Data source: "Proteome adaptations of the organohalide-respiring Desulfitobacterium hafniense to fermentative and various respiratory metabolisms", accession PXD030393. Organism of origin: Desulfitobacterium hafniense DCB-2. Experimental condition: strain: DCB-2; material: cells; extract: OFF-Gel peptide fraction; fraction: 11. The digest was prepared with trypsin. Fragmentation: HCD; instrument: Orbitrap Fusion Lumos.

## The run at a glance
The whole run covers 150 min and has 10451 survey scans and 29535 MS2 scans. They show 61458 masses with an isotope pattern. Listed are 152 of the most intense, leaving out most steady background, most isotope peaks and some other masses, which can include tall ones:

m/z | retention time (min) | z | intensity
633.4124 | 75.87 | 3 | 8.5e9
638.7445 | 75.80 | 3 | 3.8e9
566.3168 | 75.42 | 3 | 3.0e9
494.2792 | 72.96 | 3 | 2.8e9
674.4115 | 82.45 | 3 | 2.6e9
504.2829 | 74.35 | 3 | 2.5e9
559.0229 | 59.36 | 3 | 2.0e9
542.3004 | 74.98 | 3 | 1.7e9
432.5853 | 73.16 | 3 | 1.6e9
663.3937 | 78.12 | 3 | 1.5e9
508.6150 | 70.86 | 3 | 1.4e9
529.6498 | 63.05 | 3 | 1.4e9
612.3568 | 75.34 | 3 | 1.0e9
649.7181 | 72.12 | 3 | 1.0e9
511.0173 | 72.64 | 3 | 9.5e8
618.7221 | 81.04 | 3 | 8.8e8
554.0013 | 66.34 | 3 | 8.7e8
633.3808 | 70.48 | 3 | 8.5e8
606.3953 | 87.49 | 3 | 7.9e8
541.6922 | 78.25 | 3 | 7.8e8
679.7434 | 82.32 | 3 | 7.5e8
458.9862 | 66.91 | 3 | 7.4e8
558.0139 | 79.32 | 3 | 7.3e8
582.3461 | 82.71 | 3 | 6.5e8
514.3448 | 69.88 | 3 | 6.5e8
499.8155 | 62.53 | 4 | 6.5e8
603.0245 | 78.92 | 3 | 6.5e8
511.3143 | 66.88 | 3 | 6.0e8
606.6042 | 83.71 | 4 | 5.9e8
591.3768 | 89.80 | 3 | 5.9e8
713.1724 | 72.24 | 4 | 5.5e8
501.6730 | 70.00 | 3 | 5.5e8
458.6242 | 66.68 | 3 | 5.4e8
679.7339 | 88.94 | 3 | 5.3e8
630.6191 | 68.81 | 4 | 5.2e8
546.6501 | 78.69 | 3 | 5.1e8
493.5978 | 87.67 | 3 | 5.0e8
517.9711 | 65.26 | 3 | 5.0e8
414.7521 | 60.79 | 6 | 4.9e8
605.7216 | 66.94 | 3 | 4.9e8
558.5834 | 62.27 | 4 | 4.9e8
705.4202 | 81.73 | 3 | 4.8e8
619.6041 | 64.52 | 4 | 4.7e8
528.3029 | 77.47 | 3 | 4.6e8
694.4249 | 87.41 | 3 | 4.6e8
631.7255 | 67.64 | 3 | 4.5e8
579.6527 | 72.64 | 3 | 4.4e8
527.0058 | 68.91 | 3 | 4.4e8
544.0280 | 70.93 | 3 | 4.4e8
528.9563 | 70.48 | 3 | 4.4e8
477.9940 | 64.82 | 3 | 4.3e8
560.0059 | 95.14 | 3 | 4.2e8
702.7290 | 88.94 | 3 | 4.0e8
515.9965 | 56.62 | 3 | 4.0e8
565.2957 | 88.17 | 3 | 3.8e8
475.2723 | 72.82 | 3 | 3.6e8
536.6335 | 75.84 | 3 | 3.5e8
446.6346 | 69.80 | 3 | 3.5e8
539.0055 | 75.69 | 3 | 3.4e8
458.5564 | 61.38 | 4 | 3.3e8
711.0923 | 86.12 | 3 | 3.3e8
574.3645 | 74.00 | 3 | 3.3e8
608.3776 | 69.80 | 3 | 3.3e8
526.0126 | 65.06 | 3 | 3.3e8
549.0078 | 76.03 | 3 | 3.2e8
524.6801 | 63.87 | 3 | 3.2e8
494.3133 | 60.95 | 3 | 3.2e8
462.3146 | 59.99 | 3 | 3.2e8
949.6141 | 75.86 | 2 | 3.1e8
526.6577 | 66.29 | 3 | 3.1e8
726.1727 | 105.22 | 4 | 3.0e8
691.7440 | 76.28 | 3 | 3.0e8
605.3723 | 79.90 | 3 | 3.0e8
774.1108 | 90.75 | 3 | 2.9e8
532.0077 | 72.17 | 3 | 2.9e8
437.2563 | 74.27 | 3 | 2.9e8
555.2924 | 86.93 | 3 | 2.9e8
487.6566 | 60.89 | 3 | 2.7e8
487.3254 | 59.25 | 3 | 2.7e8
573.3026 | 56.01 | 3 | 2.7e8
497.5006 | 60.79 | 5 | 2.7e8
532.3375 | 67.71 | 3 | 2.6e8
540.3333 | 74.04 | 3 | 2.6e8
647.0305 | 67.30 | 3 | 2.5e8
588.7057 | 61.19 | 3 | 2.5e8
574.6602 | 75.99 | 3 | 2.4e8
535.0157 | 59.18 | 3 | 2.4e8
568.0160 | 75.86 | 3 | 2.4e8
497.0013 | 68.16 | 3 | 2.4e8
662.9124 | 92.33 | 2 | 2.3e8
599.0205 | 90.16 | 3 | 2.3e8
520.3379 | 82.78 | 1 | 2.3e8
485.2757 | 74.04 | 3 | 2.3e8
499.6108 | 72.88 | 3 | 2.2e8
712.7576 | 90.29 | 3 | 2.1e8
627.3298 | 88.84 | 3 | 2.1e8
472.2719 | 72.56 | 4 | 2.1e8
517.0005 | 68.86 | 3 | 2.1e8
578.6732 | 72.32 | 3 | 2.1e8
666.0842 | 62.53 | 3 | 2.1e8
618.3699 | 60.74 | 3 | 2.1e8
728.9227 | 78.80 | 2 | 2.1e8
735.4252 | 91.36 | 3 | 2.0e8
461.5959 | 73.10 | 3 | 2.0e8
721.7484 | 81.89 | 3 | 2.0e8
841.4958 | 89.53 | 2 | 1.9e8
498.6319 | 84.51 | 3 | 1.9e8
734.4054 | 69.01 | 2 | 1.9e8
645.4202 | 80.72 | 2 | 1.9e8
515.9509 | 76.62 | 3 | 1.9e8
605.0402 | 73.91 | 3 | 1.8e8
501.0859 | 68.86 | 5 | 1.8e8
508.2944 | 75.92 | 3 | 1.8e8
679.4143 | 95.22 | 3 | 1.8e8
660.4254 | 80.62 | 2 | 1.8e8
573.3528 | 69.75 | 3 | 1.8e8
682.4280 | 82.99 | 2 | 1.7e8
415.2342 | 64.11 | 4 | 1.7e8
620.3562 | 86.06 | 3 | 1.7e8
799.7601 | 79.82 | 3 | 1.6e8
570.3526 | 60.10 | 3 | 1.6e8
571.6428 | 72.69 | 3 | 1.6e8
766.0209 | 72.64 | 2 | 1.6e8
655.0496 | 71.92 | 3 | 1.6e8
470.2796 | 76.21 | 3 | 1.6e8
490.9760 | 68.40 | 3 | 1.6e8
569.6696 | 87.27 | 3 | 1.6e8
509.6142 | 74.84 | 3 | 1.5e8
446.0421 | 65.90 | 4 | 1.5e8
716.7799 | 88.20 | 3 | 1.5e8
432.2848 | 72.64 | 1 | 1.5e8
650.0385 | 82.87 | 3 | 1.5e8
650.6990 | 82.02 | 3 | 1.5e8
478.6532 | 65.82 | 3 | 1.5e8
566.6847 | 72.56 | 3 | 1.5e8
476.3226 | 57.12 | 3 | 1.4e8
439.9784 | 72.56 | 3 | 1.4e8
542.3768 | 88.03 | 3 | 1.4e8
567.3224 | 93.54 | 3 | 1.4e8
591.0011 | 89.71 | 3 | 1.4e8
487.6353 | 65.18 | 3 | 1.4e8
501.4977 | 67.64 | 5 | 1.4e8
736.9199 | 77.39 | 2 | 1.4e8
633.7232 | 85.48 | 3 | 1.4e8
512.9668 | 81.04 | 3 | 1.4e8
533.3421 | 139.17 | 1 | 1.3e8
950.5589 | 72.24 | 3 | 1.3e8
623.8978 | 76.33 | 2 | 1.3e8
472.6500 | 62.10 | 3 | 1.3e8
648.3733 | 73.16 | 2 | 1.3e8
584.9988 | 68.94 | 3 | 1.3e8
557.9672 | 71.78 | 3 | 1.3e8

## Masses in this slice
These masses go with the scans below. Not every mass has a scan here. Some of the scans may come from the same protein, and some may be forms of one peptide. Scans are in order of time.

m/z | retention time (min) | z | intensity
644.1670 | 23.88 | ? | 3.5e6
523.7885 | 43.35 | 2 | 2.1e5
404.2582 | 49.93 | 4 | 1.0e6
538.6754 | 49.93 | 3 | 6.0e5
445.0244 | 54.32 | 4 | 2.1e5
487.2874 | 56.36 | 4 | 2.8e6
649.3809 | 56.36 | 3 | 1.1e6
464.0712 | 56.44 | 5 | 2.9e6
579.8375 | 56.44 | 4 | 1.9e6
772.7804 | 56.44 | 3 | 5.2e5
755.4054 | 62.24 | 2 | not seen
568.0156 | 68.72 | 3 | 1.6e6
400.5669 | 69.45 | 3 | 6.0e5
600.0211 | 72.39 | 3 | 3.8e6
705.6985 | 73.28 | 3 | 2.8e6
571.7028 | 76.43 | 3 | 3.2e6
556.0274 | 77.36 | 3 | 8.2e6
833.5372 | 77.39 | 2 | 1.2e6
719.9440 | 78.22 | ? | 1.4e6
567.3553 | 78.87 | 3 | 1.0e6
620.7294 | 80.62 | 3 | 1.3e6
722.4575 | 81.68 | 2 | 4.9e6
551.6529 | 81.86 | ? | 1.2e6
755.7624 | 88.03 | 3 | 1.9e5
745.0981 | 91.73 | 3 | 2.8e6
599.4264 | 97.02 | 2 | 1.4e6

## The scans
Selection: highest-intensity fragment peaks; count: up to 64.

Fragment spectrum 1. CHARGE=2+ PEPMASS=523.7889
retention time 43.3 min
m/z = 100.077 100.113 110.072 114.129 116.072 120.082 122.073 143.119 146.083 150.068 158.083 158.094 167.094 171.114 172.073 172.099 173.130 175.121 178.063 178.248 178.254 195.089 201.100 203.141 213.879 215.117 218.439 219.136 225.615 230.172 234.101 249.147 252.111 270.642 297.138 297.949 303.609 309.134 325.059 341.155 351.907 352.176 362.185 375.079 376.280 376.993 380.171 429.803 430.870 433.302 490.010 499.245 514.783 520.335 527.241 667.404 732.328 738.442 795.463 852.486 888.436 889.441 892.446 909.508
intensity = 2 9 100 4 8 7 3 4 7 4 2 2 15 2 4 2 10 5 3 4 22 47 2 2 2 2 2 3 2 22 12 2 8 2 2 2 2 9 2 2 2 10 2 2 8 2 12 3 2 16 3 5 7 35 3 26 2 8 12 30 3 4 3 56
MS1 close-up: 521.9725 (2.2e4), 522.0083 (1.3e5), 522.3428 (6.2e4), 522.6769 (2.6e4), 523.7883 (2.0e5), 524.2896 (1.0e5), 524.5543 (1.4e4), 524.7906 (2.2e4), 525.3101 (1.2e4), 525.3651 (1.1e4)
Ion assignments:
| m/z | ion |
|---|---|
| 110.072 | immonium H |
| 909.508 | y8 |
| 195.089 | b2 |
| 520.335 | y3 |
| 852.486 | y7 |
| 667.404 | y4 |
| 230.172 | cleaved tag |
| 433.302 | y2 |
| 167.094 | a2 |
| 234.101 | b3-H2O |
| 795.463 | y6 |
| 380.171 | b5 |
| 352.176 | a5 |
| 309.134 | b4 |
| 252.111 | b3 |
| 376.280 | y1 |
| 738.442 | y5 |
| 120.082 | immonium F |
| 514.783 | precursor-H2O++ |
| 499.245 | a6 |
| 172.073 | internal GGG |
| 527.241 | b6 |
Best hit: HGGGAFSGK(+229.16), very strong

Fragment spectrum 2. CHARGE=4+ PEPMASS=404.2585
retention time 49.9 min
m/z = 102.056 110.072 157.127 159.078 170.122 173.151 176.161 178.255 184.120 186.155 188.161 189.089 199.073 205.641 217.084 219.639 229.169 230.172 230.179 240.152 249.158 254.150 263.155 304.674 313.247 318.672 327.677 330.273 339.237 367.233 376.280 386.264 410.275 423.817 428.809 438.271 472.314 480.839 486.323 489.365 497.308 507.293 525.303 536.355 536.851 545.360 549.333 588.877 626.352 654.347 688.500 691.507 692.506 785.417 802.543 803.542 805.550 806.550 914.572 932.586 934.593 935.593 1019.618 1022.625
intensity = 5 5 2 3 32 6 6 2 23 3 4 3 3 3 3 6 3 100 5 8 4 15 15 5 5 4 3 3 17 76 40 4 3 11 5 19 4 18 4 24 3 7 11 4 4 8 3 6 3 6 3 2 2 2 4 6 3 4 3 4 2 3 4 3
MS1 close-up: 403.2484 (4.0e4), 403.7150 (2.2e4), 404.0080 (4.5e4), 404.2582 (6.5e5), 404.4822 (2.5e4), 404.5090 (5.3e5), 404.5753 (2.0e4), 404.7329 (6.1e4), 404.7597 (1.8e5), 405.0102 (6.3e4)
Ion assignments:
| m/z | ion |
|---|---|
| 230.172 | cleaved tag |
| 367.233 | b1 |
| 376.280 | y1 |
| 489.365 | y2 |
| 184.120 | b1++ |
| 438.271 | b2 |
| 480.839 | y4++ |
| 339.237 | a1 |
| 263.155 | b3++ |
| 254.150 | b3-H2O++ |
| 525.303 | b3 |
| 423.817 | y3++ |
| 545.360 | y5++ |
| 507.293 | b3-H2O |
| 219.639 | b2++ |
| 588.877 | y6++ |
| 654.347 | b4 |
| 102.056 | immonium E |
| 110.072 | immonium H |
| 318.672 | b4-H2O++ |
| 472.314 | internal NK(+229.16) |
| 536.851 | y5-NH3++ |
| 536.355 | y5-H2O++ |
| 327.677 | b4++ |
| 189.089 | internal SE-CO |
| 626.352 | a4 |
| 410.275 | a2 |
| 199.073 | internal SE-H2O |
| 217.084 | internal SE |
| 497.308 | a3 |
| 159.078 | internal AS |
Best hit: (+229.16)-HASENK(+229.16)LK(+229.16), very strong

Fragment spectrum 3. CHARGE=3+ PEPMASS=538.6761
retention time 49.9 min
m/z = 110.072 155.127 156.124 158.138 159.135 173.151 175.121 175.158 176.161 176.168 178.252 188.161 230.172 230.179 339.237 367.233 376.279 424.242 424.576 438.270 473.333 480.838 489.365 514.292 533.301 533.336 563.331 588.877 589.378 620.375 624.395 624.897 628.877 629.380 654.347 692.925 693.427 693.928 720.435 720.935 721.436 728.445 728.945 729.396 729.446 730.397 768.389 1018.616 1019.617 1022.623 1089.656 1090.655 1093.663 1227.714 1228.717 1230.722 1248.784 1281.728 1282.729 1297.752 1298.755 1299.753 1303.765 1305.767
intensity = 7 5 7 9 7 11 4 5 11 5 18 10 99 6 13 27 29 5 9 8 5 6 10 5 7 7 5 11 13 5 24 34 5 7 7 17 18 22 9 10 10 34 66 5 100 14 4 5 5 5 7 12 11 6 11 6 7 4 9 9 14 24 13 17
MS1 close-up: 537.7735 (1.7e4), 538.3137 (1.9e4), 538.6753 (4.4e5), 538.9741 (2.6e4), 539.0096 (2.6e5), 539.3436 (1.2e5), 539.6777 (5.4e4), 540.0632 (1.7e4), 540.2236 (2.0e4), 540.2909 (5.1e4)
Same neutral mass as scan 2, in a different charge state and at about the same time. Shared peaks include scan 2's b1, b2, b4, y1, y2, y4++ and y6++.
Ion assignments:
| m/z | ion |
|---|---|
| 230.172 | cleaved tag |
| 624.897 | y7++ iso1 |
| 376.279 | y1 |
| 367.233 | b1 |
| 624.395 | y7++ |
| 339.237 | a1 |
| 589.378 | y6++ iso1 |
| 588.877 | y6++ |
| 489.365 | y2 |
| 438.270 | b2 |
| 654.347 | b4 |
| 110.072 | immonium H |
| 480.838 | y4++ |
| 563.331 | b6++ |
| 768.389 | b5 |
Best hit: (+229.16)-HASENK(+229.16)LK(+229.16), very strong

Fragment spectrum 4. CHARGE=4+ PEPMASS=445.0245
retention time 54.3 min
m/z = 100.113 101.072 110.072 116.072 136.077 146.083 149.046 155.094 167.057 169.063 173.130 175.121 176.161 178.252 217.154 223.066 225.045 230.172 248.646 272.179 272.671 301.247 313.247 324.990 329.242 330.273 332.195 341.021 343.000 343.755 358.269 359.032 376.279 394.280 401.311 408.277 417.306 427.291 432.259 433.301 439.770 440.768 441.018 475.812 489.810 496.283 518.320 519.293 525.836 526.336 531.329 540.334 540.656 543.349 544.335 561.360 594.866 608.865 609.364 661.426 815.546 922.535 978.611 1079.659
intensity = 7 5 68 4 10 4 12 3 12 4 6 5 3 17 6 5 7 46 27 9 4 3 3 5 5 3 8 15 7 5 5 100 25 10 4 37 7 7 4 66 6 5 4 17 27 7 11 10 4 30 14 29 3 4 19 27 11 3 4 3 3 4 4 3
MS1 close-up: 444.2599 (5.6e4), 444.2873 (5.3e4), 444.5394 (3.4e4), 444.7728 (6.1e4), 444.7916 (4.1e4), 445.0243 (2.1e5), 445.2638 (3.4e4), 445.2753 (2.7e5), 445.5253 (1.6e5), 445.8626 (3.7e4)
Ion assignments:
| m/z | ion |
|---|---|
| 110.072 | immonium H |
| 433.301 | y2 |
| 230.172 | cleaved tag |
| 408.277 | b3++ |
| 540.334 | b5++ |
| 561.360 | y3 |
| 489.810 | b4++ |
| 376.279 | y1 |
| 544.335 | y3-NH3 |
| 531.329 | b5-H2O++ |
| 136.077 | immonium Y |
| 217.154 | y2++ |
| 440.768 | precursor-NH3++++ |
| 101.072 | immonium Q |
| 358.269 | y1-H2O |
| 343.755 | b2++ |
| 329.242 | b1 |
| 978.611 | b4 |
| 543.349 | y3-H2O |
| 272.671 | y3-NH3++ |
| 441.018 | precursor-NH3++++ iso1 |
| 609.364 | b6++ iso1 |
| 1079.659 | b5 |
| 301.247 | a1 |
| 608.865 | b6++ |
| 815.546 | b3 |
Best hit: (+229.16)-VK(+229.16)EYTHQGK(+229.16), very strong

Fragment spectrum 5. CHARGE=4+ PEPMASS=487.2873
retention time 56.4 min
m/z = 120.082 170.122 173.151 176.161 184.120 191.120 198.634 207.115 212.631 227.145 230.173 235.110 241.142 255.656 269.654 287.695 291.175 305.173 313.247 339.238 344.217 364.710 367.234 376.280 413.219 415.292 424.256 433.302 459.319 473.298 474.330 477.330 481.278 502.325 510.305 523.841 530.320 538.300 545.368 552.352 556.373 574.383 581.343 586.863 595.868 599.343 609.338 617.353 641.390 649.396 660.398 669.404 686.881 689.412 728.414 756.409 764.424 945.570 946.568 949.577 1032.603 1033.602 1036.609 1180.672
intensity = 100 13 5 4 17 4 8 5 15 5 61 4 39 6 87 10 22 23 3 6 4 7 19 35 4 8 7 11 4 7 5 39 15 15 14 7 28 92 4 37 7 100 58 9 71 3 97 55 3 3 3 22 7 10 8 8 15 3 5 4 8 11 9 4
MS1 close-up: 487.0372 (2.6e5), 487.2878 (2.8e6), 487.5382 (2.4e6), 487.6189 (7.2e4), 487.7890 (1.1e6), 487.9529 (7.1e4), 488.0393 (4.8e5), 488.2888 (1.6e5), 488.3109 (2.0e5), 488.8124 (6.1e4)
Ion assignments:
| m/z | ion |
|---|---|
| 120.082 | immonium F |
| 574.383 | y3 |
| 609.338 | b5 |
| 538.300 | b4 |
| 269.654 | b4++ |
| 595.868 | y7++ |
| 230.173 | cleaved tag |
| 581.343 | a5 |
| 617.353 | internal SGK(+229.16)D |
| 241.142 | b3++ |
| 477.330 | y2 |
| 552.352 | y6++ |
| 376.280 | y1 |
| 530.320 | internal GK(+229.16)D |
| 305.173 | b5++ |
| 669.404 | y8++ |
| 367.234 | b1 |
| 184.120 | b1++ |
| 212.631 | b2++ |
| 502.325 | internal SGK(+229.16) |
| 481.278 | b3 |
| 510.305 | a4 |
| 689.412 | y4 |
| 287.695 | y3++ |
| 586.863 | y7-H2O++ |
| 728.414 | a6 |
| 756.409 | b6 |
| 415.292 | internal GK(+229.16) |
| 686.881 | b10++ |
| 556.373 | y3-H2O |
| 523.841 | y5++ |
| 473.298 | internal K(+229.16)D |
| 424.256 | b2 |
| 339.238 | a1 |
| 207.115 | internal FS-CO |
| 413.219 | b7-H2O++ |
| 235.110 | internal FS |
| 459.319 | y2-H2O |
| 660.398 | y8-H2O++ |
| 649.396 | internal FSGK(+229.16) |
Best hit: (+229.16)-HGGGAFSGK(+229.16)DPTK(+229.16), very strong

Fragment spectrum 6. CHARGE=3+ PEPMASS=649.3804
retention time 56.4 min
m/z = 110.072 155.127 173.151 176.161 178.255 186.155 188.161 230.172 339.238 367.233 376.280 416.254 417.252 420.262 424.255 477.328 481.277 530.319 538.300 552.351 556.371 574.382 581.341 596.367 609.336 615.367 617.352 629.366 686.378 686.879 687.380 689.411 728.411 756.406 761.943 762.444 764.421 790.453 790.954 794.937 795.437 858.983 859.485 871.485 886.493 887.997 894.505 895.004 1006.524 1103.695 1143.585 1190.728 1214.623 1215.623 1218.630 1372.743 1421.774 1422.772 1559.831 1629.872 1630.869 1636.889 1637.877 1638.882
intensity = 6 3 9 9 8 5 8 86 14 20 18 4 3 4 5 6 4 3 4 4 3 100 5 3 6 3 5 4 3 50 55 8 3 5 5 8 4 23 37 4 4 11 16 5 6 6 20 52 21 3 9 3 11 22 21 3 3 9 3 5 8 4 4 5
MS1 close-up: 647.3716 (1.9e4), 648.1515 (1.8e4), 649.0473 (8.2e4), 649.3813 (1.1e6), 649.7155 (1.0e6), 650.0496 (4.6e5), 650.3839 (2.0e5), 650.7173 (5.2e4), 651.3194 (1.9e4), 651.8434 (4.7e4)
The same neutral mass as scan 5, at another charge and at about the same time. Shared peaks include scan 5's b5, b6, b10++, y1, y2, y3, y4 and y6++.
Ion assignments:
| m/z | ion |
|---|---|
| 574.382 | y3 |
| 230.172 | cleaved tag |
| 687.380 | b10++ iso1 |
| 686.879 | b10++ |
| 790.954 | y12++ iso1 |
| 790.453 | y12++ |
| 367.233 | b1 |
| 376.280 | y1 |
| 339.238 | a1 |
| 762.444 | y11++ iso1 |
| 689.411 | y4 |
| 477.328 | y2 |
| 609.336 | b5 |
| 110.072 | immonium H |
| 424.255 | b2 |
| 581.341 | a5 |
| 761.943 | y11++ |
| 756.406 | b6 |
| 617.352 | internal SGK(+229.16)D |
| 629.366 | b9++ |
| 538.300 | b4 |
| 481.277 | b3 |
| 552.351 | y6++ |
| 1103.695 | y6 |
| 1190.728 | y7 |
| 1372.743 | b10 |
| 530.319 | internal GK(+229.16)D |
| 728.411 | a6 |
| 556.371 | y3-H2O |
Best hit: (+229.16)-HGGGAFSGK(+229.16)DPTK(+229.16), very strong

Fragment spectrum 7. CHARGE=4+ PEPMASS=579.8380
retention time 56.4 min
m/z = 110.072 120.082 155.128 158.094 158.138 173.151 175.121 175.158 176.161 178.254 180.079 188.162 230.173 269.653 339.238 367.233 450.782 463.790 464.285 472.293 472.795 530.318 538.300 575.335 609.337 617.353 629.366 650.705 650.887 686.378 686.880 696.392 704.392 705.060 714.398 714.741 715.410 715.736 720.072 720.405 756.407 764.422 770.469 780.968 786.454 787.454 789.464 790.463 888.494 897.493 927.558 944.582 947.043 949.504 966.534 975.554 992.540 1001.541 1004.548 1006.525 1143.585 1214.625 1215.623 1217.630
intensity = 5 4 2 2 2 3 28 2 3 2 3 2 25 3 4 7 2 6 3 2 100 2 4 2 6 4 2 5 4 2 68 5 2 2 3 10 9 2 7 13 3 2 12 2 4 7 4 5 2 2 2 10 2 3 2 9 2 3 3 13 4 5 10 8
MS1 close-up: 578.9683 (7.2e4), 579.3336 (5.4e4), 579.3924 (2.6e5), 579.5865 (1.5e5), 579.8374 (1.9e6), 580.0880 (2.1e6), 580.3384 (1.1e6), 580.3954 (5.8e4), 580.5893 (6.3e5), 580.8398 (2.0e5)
Compared with scan 5, this peptide measures about 370.20 Da heavier. Recurring here: that scan's b1, b4, b4++, b5, b6 and b10++. Shifted by that mass, divided by the ion's charge: scan 5's y3 to 944.582 (y6 here), y3++ to 472.795 (y6++ here), y7++ to 780.968 (y10++ here).
Ion assignments:
| m/z | ion |
|---|---|
| 472.795 | y6++ |
| 686.880 | b10++ |
| 175.121 | y1 |
| 230.173 | cleaved tag |
| 770.469 | internal PTK(+229.16)VD |
| 944.582 | y6 |
| 714.741 | b15+++ |
| 975.554 | y15++ |
| 367.233 | b1 |
| 609.337 | b5 |
| 463.790 | y6-H2O++ |
| 650.705 | y15+++ |
| 110.072 | immonium H |
| 339.238 | a1 |
| 538.300 | b4 |
| 120.082 | immonium F |
| 617.353 | internal SGK(+229.16)D |
| 269.653 | b4++ |
| 464.285 | y6-NH3++ |
| 756.407 | b6 |
| 780.968 | y10++ |
| 629.366 | b9++ |
| 927.558 | y6-NH3 |
| 530.318 | internal GK(+229.16)D |
| 947.043 | y14++ |
| 158.094 | y1-NH3 |
| 575.335 | precursor-H2O++++ |
Best hit: (+229.16)-HGGGAFSGK(+229.16)DPTK(+229.16)VDR, very strong

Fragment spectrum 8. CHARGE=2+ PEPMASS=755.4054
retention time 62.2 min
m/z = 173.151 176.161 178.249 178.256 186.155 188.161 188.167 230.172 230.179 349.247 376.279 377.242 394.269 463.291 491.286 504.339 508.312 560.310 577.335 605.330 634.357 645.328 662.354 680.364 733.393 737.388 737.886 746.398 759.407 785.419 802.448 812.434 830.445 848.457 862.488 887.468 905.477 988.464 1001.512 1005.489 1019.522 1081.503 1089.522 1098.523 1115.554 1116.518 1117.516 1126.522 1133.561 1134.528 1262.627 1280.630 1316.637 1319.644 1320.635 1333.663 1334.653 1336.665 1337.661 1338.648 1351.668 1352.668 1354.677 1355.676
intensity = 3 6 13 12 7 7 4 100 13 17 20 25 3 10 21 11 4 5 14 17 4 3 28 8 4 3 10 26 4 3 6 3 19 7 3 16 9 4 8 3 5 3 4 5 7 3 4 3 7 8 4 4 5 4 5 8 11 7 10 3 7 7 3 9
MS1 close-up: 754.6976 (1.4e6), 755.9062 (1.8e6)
Ion assignments: nothing assigned
Best hit: not identified

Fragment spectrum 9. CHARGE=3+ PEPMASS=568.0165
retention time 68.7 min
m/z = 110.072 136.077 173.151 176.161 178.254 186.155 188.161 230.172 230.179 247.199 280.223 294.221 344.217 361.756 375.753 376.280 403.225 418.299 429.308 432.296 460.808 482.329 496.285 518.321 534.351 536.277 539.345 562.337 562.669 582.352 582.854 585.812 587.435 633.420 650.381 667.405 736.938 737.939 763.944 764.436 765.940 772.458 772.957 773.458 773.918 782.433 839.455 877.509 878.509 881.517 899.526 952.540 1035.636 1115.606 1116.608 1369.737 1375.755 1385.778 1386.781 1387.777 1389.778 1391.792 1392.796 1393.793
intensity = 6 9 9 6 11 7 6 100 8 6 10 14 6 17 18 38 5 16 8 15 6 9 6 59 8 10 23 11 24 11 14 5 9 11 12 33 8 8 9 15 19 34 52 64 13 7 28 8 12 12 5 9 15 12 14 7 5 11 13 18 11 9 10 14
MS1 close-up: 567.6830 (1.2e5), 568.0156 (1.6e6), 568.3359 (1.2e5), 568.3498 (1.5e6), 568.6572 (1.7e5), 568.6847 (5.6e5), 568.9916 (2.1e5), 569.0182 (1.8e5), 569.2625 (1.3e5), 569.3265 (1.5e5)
Ion assignments:
| m/z | ion |
|---|---|
| 230.172 | cleaved tag |
| 518.321 | b5++ |
| 376.280 | y1 |
| 667.405 | y3 |
| 839.455 | y5 |
| 539.345 | y2 |
| 375.753 | b2++ |
| 432.296 | b3++ |
| 1035.636 | b5 |
| 1116.608 | y7 iso1 |
| 582.854 | b6++ iso1 |
| 294.221 | b1++ |
| 1115.606 | y7 |
| 650.381 | y3-NH3 |
| 582.352 | b6++ |
| 562.337 | precursor-NH3+++ |
| 587.435 | b1 |
| 136.077 | immonium Y |
| 952.540 | y6 |
| 782.433 | y4 |
| 460.808 | b4++ |
Best hit: (+229.16)-K(+229.16)YLGDQYK(+229.16), very strong

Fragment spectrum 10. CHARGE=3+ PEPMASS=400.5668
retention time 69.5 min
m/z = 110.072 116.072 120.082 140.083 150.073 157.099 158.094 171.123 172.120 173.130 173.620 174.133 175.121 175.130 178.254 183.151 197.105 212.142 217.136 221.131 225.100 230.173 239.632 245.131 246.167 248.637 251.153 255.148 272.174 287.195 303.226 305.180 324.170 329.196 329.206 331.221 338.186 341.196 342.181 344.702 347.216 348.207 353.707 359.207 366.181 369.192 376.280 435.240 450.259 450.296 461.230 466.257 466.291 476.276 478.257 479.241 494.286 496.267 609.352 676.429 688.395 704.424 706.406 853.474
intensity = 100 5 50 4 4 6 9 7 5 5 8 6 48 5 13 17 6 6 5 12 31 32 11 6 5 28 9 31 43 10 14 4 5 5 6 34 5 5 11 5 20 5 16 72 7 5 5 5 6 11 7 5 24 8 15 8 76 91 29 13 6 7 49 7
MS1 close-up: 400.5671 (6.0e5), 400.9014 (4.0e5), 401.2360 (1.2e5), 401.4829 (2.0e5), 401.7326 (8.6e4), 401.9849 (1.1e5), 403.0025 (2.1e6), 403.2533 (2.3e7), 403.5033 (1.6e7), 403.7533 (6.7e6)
Ion assignments: nothing assigned
Best hit: unknown

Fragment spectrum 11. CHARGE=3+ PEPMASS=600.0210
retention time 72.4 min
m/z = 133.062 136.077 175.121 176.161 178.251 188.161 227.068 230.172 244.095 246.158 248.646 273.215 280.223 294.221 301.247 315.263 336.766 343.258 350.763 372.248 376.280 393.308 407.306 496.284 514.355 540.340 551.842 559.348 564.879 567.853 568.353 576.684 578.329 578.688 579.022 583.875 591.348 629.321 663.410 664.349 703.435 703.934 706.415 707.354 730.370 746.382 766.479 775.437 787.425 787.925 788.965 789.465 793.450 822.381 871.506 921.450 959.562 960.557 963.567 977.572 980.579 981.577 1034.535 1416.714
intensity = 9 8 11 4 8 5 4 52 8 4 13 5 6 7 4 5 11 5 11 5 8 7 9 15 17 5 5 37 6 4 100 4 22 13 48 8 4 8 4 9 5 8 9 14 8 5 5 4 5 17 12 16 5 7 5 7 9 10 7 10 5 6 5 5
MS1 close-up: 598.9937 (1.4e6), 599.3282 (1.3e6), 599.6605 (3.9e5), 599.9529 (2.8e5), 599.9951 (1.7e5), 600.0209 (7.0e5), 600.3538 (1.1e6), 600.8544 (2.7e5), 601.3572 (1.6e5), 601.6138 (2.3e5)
Ion assignments:
| m/z | ion |
|---|---|
| 230.172 | cleaved tag |
| 514.355 | b5++ |
| 707.354 | y7-CH4SO |
| 578.688 | precursor-CH4SO+++ |
| 175.121 | y1 |
| 350.763 | b2++ |
| 407.306 | b3++ |
| 136.077 | immonium Y |
| 703.934 | b9++ iso1 |
| 921.450 | y9-CH4SO |
| 294.221 | b1++ |
| 822.381 | y8-CH4SO |
| 564.879 | b6++ |
| 703.435 | b9++ |
| 1034.535 | y10-CH4SO |
| 246.158 | y2 |
Best hit: (+229.16)-K(+229.16)IIVDTYGGM(+15.99)AR, strong

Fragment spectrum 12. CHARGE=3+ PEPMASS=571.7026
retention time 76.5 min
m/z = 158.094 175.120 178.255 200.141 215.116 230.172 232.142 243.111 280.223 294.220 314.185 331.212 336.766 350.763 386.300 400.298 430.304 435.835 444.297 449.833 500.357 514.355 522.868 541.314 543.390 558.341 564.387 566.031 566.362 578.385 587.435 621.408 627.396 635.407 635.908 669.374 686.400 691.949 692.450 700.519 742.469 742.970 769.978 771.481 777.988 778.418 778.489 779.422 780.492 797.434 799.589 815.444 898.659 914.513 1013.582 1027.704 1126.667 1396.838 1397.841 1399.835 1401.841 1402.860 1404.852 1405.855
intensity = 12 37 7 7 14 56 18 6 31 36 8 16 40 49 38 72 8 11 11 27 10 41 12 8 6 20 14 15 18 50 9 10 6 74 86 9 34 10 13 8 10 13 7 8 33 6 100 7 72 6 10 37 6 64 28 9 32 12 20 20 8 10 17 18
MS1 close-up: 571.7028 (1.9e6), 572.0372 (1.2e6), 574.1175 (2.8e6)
Ion assignments:
| m/z | ion |
|---|---|
| 635.908 | b7++ iso1 |
| 635.407 | b7++ |
| 400.298 | b3++ |
| 914.513 | y8 |
| 230.172 | cleaved tag |
| 578.385 | b6++ |
| 350.763 | b2++ |
| 514.355 | b5++ |
| 815.444 | y7 |
| 175.120 | y1 |
| 294.220 | b1++ |
| 686.400 | y6 |
| 1126.667 | y10 |
| 1013.582 | y9 |
| 449.833 | b4++ |
| 558.341 | y5 |
| 566.362 | precursor-NH3+++ iso1 |
| 232.142 | y2 |
| 331.212 | y3 |
| 566.031 | precursor-NH3+++ |
| 215.116 | y2-NH3 |
| 692.450 | b8++ iso1 |
| 158.094 | y1-NH3 |
| 444.297 | y4 |
| 799.589 | b3 |
| 691.949 | b8++ |
| 669.374 | y6-NH3 |
| 587.435 | b1 |
| 1027.704 | b5 |
| 314.185 | y3-NH3 |
| 541.314 | y5-NH3 |
| 700.519 | b2 |
| 797.434 | y7-H2O |
| 898.659 | b4 |
| 243.111 | internal QN |
Best hit: (+229.16)-K(+229.16)LVVEQNIVGR, very strong

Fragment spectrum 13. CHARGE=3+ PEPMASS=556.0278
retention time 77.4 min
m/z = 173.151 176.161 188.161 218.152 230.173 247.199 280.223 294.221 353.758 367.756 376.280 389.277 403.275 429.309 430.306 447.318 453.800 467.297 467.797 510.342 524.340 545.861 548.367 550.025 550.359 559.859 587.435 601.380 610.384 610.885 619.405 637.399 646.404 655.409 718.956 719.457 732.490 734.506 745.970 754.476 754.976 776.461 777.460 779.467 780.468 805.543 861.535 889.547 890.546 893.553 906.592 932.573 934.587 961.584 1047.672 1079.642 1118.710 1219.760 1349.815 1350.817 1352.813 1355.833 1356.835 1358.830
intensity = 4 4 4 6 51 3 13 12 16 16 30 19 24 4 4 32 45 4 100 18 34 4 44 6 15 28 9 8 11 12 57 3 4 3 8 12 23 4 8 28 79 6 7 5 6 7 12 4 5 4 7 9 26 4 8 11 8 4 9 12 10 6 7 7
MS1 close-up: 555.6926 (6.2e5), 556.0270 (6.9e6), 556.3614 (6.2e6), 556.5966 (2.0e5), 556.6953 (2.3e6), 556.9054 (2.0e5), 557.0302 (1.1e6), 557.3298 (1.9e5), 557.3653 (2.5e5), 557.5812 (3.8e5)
Ion assignments:
| m/z | ion |
|---|---|
| 467.797 | b4++ |
| 619.405 | y4 |
| 230.173 | cleaved tag |
| 548.367 | y3 |
| 524.340 | b5++ |
| 447.318 | y2 |
| 376.280 | y1 |
| 559.859 | b6++ |
| 934.587 | b4 |
| 403.275 | b3++ |
| 732.490 | y5 |
| 367.756 | b2++ |
| 861.535 | y6 |
| 294.221 | b1++ |
| 610.885 | b7++ iso1 |
| 610.384 | b7++ |
| 1079.642 | y8 |
| 932.573 | y7 |
| 587.435 | b1 |
| 1047.672 | b5 |
| 1118.710 | b6 |
| 601.380 | b7-H2O++ |
| 906.592 | a4 |
| 805.543 | b3 |
| 550.025 | precursor-H2O+++ |
| 1219.760 | b7 |
| 429.309 | y2-H2O |
| 734.506 | b2 |
Best hit: (+229.16)-K(+229.16)FAEIATAK(+229.16), very strong

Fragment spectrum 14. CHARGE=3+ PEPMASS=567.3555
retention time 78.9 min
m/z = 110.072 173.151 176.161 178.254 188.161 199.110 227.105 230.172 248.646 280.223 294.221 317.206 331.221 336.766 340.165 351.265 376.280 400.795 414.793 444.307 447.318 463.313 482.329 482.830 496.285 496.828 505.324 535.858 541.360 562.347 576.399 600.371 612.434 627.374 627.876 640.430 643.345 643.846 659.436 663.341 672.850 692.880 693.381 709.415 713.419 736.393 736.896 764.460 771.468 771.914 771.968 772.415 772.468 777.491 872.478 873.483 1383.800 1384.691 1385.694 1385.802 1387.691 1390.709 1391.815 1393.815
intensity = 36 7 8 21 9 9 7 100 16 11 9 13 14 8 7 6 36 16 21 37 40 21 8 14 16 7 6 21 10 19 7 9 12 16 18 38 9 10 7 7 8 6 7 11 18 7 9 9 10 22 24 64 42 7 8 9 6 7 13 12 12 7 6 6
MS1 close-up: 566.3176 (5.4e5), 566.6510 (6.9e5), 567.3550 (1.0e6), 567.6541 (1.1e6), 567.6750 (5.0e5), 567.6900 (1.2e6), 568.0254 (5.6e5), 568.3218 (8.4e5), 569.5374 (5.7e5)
Ion assignments:
| m/z | ion |
|---|---|
| 230.172 | cleaved tag |
| 447.318 | y2 |
| 376.280 | y1 |
| 414.793 | b3++ |
| 562.347 | y3 |
| 627.876 | b6++ iso1 |
| 627.374 | b6++ |
| 709.415 | y4 |
| 873.483 | y5 iso1 |
| 294.221 | b1++ |
| 872.478 | y5 |
Best hit: (+229.16)-K(+229.16)LQYFDAK(+229.16), very strong

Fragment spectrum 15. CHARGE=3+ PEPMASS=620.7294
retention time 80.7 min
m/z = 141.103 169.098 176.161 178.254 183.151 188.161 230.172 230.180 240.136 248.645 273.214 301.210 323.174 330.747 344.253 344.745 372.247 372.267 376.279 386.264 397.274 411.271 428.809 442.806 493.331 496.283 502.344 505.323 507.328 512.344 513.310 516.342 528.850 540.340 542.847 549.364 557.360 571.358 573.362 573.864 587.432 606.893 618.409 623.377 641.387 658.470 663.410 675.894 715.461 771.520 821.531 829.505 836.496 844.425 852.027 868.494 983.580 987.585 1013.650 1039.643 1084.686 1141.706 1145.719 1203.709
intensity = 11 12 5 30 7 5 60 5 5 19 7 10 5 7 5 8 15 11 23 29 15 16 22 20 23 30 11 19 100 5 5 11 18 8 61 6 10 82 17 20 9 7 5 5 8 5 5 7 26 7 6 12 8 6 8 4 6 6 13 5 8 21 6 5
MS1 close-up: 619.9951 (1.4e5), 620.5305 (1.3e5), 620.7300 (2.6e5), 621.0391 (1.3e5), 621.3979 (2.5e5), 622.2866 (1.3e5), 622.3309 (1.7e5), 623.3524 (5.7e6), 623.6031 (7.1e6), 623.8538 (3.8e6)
Ion assignments:
| m/z | ion |
|---|---|
| 230.172 | cleaved tag |
| 715.461 | y4 |
| 376.279 | y1 |
| 573.864 | b6++ iso1 |
| 505.323 | y2 |
| 573.362 | b6++ |
| 411.271 | b3++ |
| 829.505 | y5 |
| 516.342 | b5++ |
| 301.210 | b1 |
| 273.214 | a1 |
| 821.531 | b3 |
| 1145.719 | b6 |
| 618.409 | y3 |
| 1039.643 | y7 |
| 658.470 | b2 |
Best hit: (+229.16)-AK(+229.16)YPLNPIEK(+229.16), very strong

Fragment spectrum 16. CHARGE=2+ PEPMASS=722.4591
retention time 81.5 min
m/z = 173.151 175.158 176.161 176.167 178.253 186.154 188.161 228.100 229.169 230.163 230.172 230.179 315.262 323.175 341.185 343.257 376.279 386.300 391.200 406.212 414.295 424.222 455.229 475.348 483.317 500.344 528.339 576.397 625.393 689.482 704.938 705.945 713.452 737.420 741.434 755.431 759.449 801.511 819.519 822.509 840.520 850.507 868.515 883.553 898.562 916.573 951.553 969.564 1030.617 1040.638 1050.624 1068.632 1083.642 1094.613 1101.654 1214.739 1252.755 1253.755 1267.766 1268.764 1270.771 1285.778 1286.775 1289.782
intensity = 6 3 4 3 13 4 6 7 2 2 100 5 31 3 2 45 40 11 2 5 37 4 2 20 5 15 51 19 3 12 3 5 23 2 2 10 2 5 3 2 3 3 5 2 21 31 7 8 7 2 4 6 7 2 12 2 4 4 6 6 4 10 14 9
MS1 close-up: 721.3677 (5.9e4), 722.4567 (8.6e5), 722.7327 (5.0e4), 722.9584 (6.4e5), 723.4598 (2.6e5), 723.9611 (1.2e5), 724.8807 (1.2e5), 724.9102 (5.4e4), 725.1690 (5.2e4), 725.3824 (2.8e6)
Ion assignments: nothing assigned
Best hit: unassigned

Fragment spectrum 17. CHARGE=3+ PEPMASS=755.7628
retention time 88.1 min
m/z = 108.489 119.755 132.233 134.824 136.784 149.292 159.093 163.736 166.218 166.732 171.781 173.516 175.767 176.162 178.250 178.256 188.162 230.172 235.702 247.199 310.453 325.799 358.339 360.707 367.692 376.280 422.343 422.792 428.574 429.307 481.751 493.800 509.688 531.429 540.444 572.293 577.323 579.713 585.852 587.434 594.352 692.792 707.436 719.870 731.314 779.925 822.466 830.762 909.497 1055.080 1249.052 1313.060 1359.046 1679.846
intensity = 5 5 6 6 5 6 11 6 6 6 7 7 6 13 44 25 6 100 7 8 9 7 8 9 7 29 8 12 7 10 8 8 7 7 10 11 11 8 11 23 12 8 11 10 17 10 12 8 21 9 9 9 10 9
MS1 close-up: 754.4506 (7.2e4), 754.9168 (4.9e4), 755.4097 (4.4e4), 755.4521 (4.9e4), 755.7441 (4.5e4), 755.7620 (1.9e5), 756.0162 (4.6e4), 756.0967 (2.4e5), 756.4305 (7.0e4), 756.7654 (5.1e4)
Ion assignments:
| m/z | ion |
|---|---|
| 230.172 | cleaved tag |
| 376.280 | y1 |
| 587.434 | b1 |
| 909.497 | y5 |
| 594.352 | y2 |
| 822.466 | y4 |
| 707.436 | y3 |
| 585.852 | b8++ |
| 159.093 | immonium W |
| 577.323 | y2-NH3 |
| 779.925 | b11++ |
Best hit: (+229.16)-K(+229.16)PTSPSGGWSDLW(+31.99)K(+229.16), strong

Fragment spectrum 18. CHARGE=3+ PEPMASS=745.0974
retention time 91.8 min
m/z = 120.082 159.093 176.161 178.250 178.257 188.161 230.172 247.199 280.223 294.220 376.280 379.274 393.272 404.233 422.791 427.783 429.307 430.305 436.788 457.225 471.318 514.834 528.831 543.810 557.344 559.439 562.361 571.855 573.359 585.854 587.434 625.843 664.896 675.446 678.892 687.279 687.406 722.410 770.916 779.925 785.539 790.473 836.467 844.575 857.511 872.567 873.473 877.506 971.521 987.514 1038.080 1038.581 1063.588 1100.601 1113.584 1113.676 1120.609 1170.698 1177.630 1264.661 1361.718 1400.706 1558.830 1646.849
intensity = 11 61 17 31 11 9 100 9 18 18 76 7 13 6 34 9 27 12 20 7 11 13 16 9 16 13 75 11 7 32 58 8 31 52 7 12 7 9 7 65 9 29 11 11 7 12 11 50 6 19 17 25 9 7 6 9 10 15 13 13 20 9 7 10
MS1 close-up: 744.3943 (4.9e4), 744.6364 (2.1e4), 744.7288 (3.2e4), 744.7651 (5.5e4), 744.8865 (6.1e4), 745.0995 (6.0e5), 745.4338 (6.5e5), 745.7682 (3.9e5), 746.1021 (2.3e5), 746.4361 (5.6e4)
Relative to scan 17, the neutral mass is about 32.00 Da lighter. Recurring here: scan 17's b1, b8++, b11++ and y1. Shifted by that mass: scan 17's y2 to 562.361, y3 to 675.446, y4 to 790.473, y5 to 877.506.
Ion assignments:
| m/z | ion |
|---|---|
| 230.172 | cleaved tag |
| 376.280 | y1 |
| 562.361 | y2 |
| 779.925 | b11++ |
| 159.093 | immonium W |
| 587.434 | b1 |
| 675.446 | y3 |
| 877.506 | y5 |
| 585.854 | b8++ |
| 790.473 | y4 |
| 1361.718 | y10 |
| 436.788 | b4++ |
| 294.220 | b1++ |
| 528.831 | b6++ |
| 557.344 | b7++ |
| 1170.698 | b8 |
| 1177.630 | y8 |
| 559.439 | a1 |
| 393.272 | b3++ |
| 1264.661 | y9 |
| 872.567 | b4 |
| 844.575 | a4 |
| 836.467 | b12++ |
| 1646.849 | y13 |
| 1120.609 | y7 |
| 722.410 | b10++ |
| 1063.588 | y6 |
| 785.539 | b3 |
| 427.783 | b4-H2O++ |
| 1113.676 | b7 |
| 678.892 | b9++ |
| 770.916 | b11-H2O++ |
| 1558.830 | b11 |
Best hit: (+229.16)-K(+229.16)PTSPSGGWSDLWK(+229.16), very strong

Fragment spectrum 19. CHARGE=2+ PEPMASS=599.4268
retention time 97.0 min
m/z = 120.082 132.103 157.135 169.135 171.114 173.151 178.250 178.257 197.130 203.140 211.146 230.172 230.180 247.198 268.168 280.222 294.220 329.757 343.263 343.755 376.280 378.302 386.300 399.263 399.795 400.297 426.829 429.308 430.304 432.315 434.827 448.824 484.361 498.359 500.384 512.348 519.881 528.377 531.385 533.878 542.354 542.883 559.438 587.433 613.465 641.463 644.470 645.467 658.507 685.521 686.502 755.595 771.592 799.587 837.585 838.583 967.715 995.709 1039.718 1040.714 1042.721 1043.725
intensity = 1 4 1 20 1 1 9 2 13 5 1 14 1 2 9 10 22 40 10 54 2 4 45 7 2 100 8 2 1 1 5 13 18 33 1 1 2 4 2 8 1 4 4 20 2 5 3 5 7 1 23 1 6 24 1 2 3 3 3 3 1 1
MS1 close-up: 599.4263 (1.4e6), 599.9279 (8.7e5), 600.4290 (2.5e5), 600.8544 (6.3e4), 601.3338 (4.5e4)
Ion assignments:
| m/z | ion |
|---|---|
| 498.359 | b5++ |
| 799.587 | b3 |
| 686.502 | b2 |
| 587.433 | b1 |
| 230.172 | cleaved tag |
| 448.824 | b4++ |
| 268.168 | internal PVA |
| 533.878 | b6++ |
| 658.507 | a2 |
| 399.263 | y4 |
| 771.592 | a3 |
| 203.140 | y2 |
| 132.103 | y1 |
| 559.438 | a1 |
| 995.709 | b5 |
| 967.715 | a5 |
| 512.348 | y5 |
Best hit: (+229.16)-K(+229.16)VIPVAL, weak / (+229.16)-K(+229.16)VIPVAI, weak

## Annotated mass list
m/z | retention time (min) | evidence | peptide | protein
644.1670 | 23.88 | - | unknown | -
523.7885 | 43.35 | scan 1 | HGGGAFSGK(+229.16) | metK
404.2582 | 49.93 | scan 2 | (+229.16)-HASENK(+229.16)LK(+229.16) | Glyceraldehyde-3-phosphate dehydrogenase (B8FX86)
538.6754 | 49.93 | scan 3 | (+229.16)-HASENK(+229.16)LK(+229.16) | Glyceraldehyde-3-phosphate dehydrogenase (B8FX86)
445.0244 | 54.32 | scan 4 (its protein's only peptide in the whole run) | (+229.16)-VK(+229.16)EYTHQGK(+229.16) | Vitamin B12 dependent methionine synthase activation region (B8FSA6) (rests on one peptide)
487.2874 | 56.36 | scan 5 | (+229.16)-HGGGAFSGK(+229.16)DPTK(+229.16) | metK
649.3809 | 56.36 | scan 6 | (+229.16)-HGGGAFSGK(+229.16)DPTK(+229.16) | metK
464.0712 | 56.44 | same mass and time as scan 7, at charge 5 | (+229.16)-HGGGAFSGK(+229.16)DPTK(+229.16)VDR | metK
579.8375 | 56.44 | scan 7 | (+229.16)-HGGGAFSGK(+229.16)DPTK(+229.16)VDR | metK
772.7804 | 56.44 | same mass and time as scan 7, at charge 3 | (+229.16)-HGGGAFSGK(+229.16)DPTK(+229.16)VDR | metK
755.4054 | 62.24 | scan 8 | unknown | -
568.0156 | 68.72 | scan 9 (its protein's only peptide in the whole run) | (+229.16)-K(+229.16)YLGDQYK(+229.16) | arsC (rests on one peptide)
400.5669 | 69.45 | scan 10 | unknown | -
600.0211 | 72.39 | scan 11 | (+229.16)-K(+229.16)IIVDTYGGM(+15.99)AR | metK
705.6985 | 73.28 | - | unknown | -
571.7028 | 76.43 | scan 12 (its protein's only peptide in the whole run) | (+229.16)-K(+229.16)LVVEQNIVGR | ddl (rests on one peptide)
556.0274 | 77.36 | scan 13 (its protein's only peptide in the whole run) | (+229.16)-K(+229.16)FAEIATAK(+229.16) | Uncharacterized protein (B8FRX7) (rests on one peptide)
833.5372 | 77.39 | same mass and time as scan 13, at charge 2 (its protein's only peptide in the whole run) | (+229.16)-K(+229.16)FAEIATAK(+229.16) | Uncharacterized protein (B8FRX7) (rests on one peptide)
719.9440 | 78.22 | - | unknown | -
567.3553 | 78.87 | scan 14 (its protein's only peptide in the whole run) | (+229.16)-K(+229.16)LQYFDAK(+229.16) | Transcriptional regulator, TetR family (B8FXS1) (rests on one peptide)
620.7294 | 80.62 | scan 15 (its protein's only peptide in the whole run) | (+229.16)-AK(+229.16)YPLNPIEK(+229.16) | Transcriptional regulator, LysR family (B8FQH9) (rests on one peptide)
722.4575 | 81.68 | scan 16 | unknown | -
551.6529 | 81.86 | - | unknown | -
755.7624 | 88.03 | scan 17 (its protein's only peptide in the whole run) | (+229.16)-K(+229.16)PTSPSGGWSDLW(+31.99)K(+229.16) | Uncharacterized protein (B8FXR7) (rests on one peptide)
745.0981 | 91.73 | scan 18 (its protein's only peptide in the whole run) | (+229.16)-K(+229.16)PTSPSGGWSDLWK(+229.16) | Uncharacterized protein (B8FXR7) (rests on one peptide)
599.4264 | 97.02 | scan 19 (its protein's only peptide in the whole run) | (+229.16)-K(+229.16)VIPVAL (I or L uncertain) | Cof-like hydrolase (B8FYX3) (rests on one peptide)

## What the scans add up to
- Scans 1, 5, 6, 7 and 11: 4 peptides of S-adenosylmethionine synthase (metK, B8FSB9). These scans cover residues 257-284 of its 396 residues.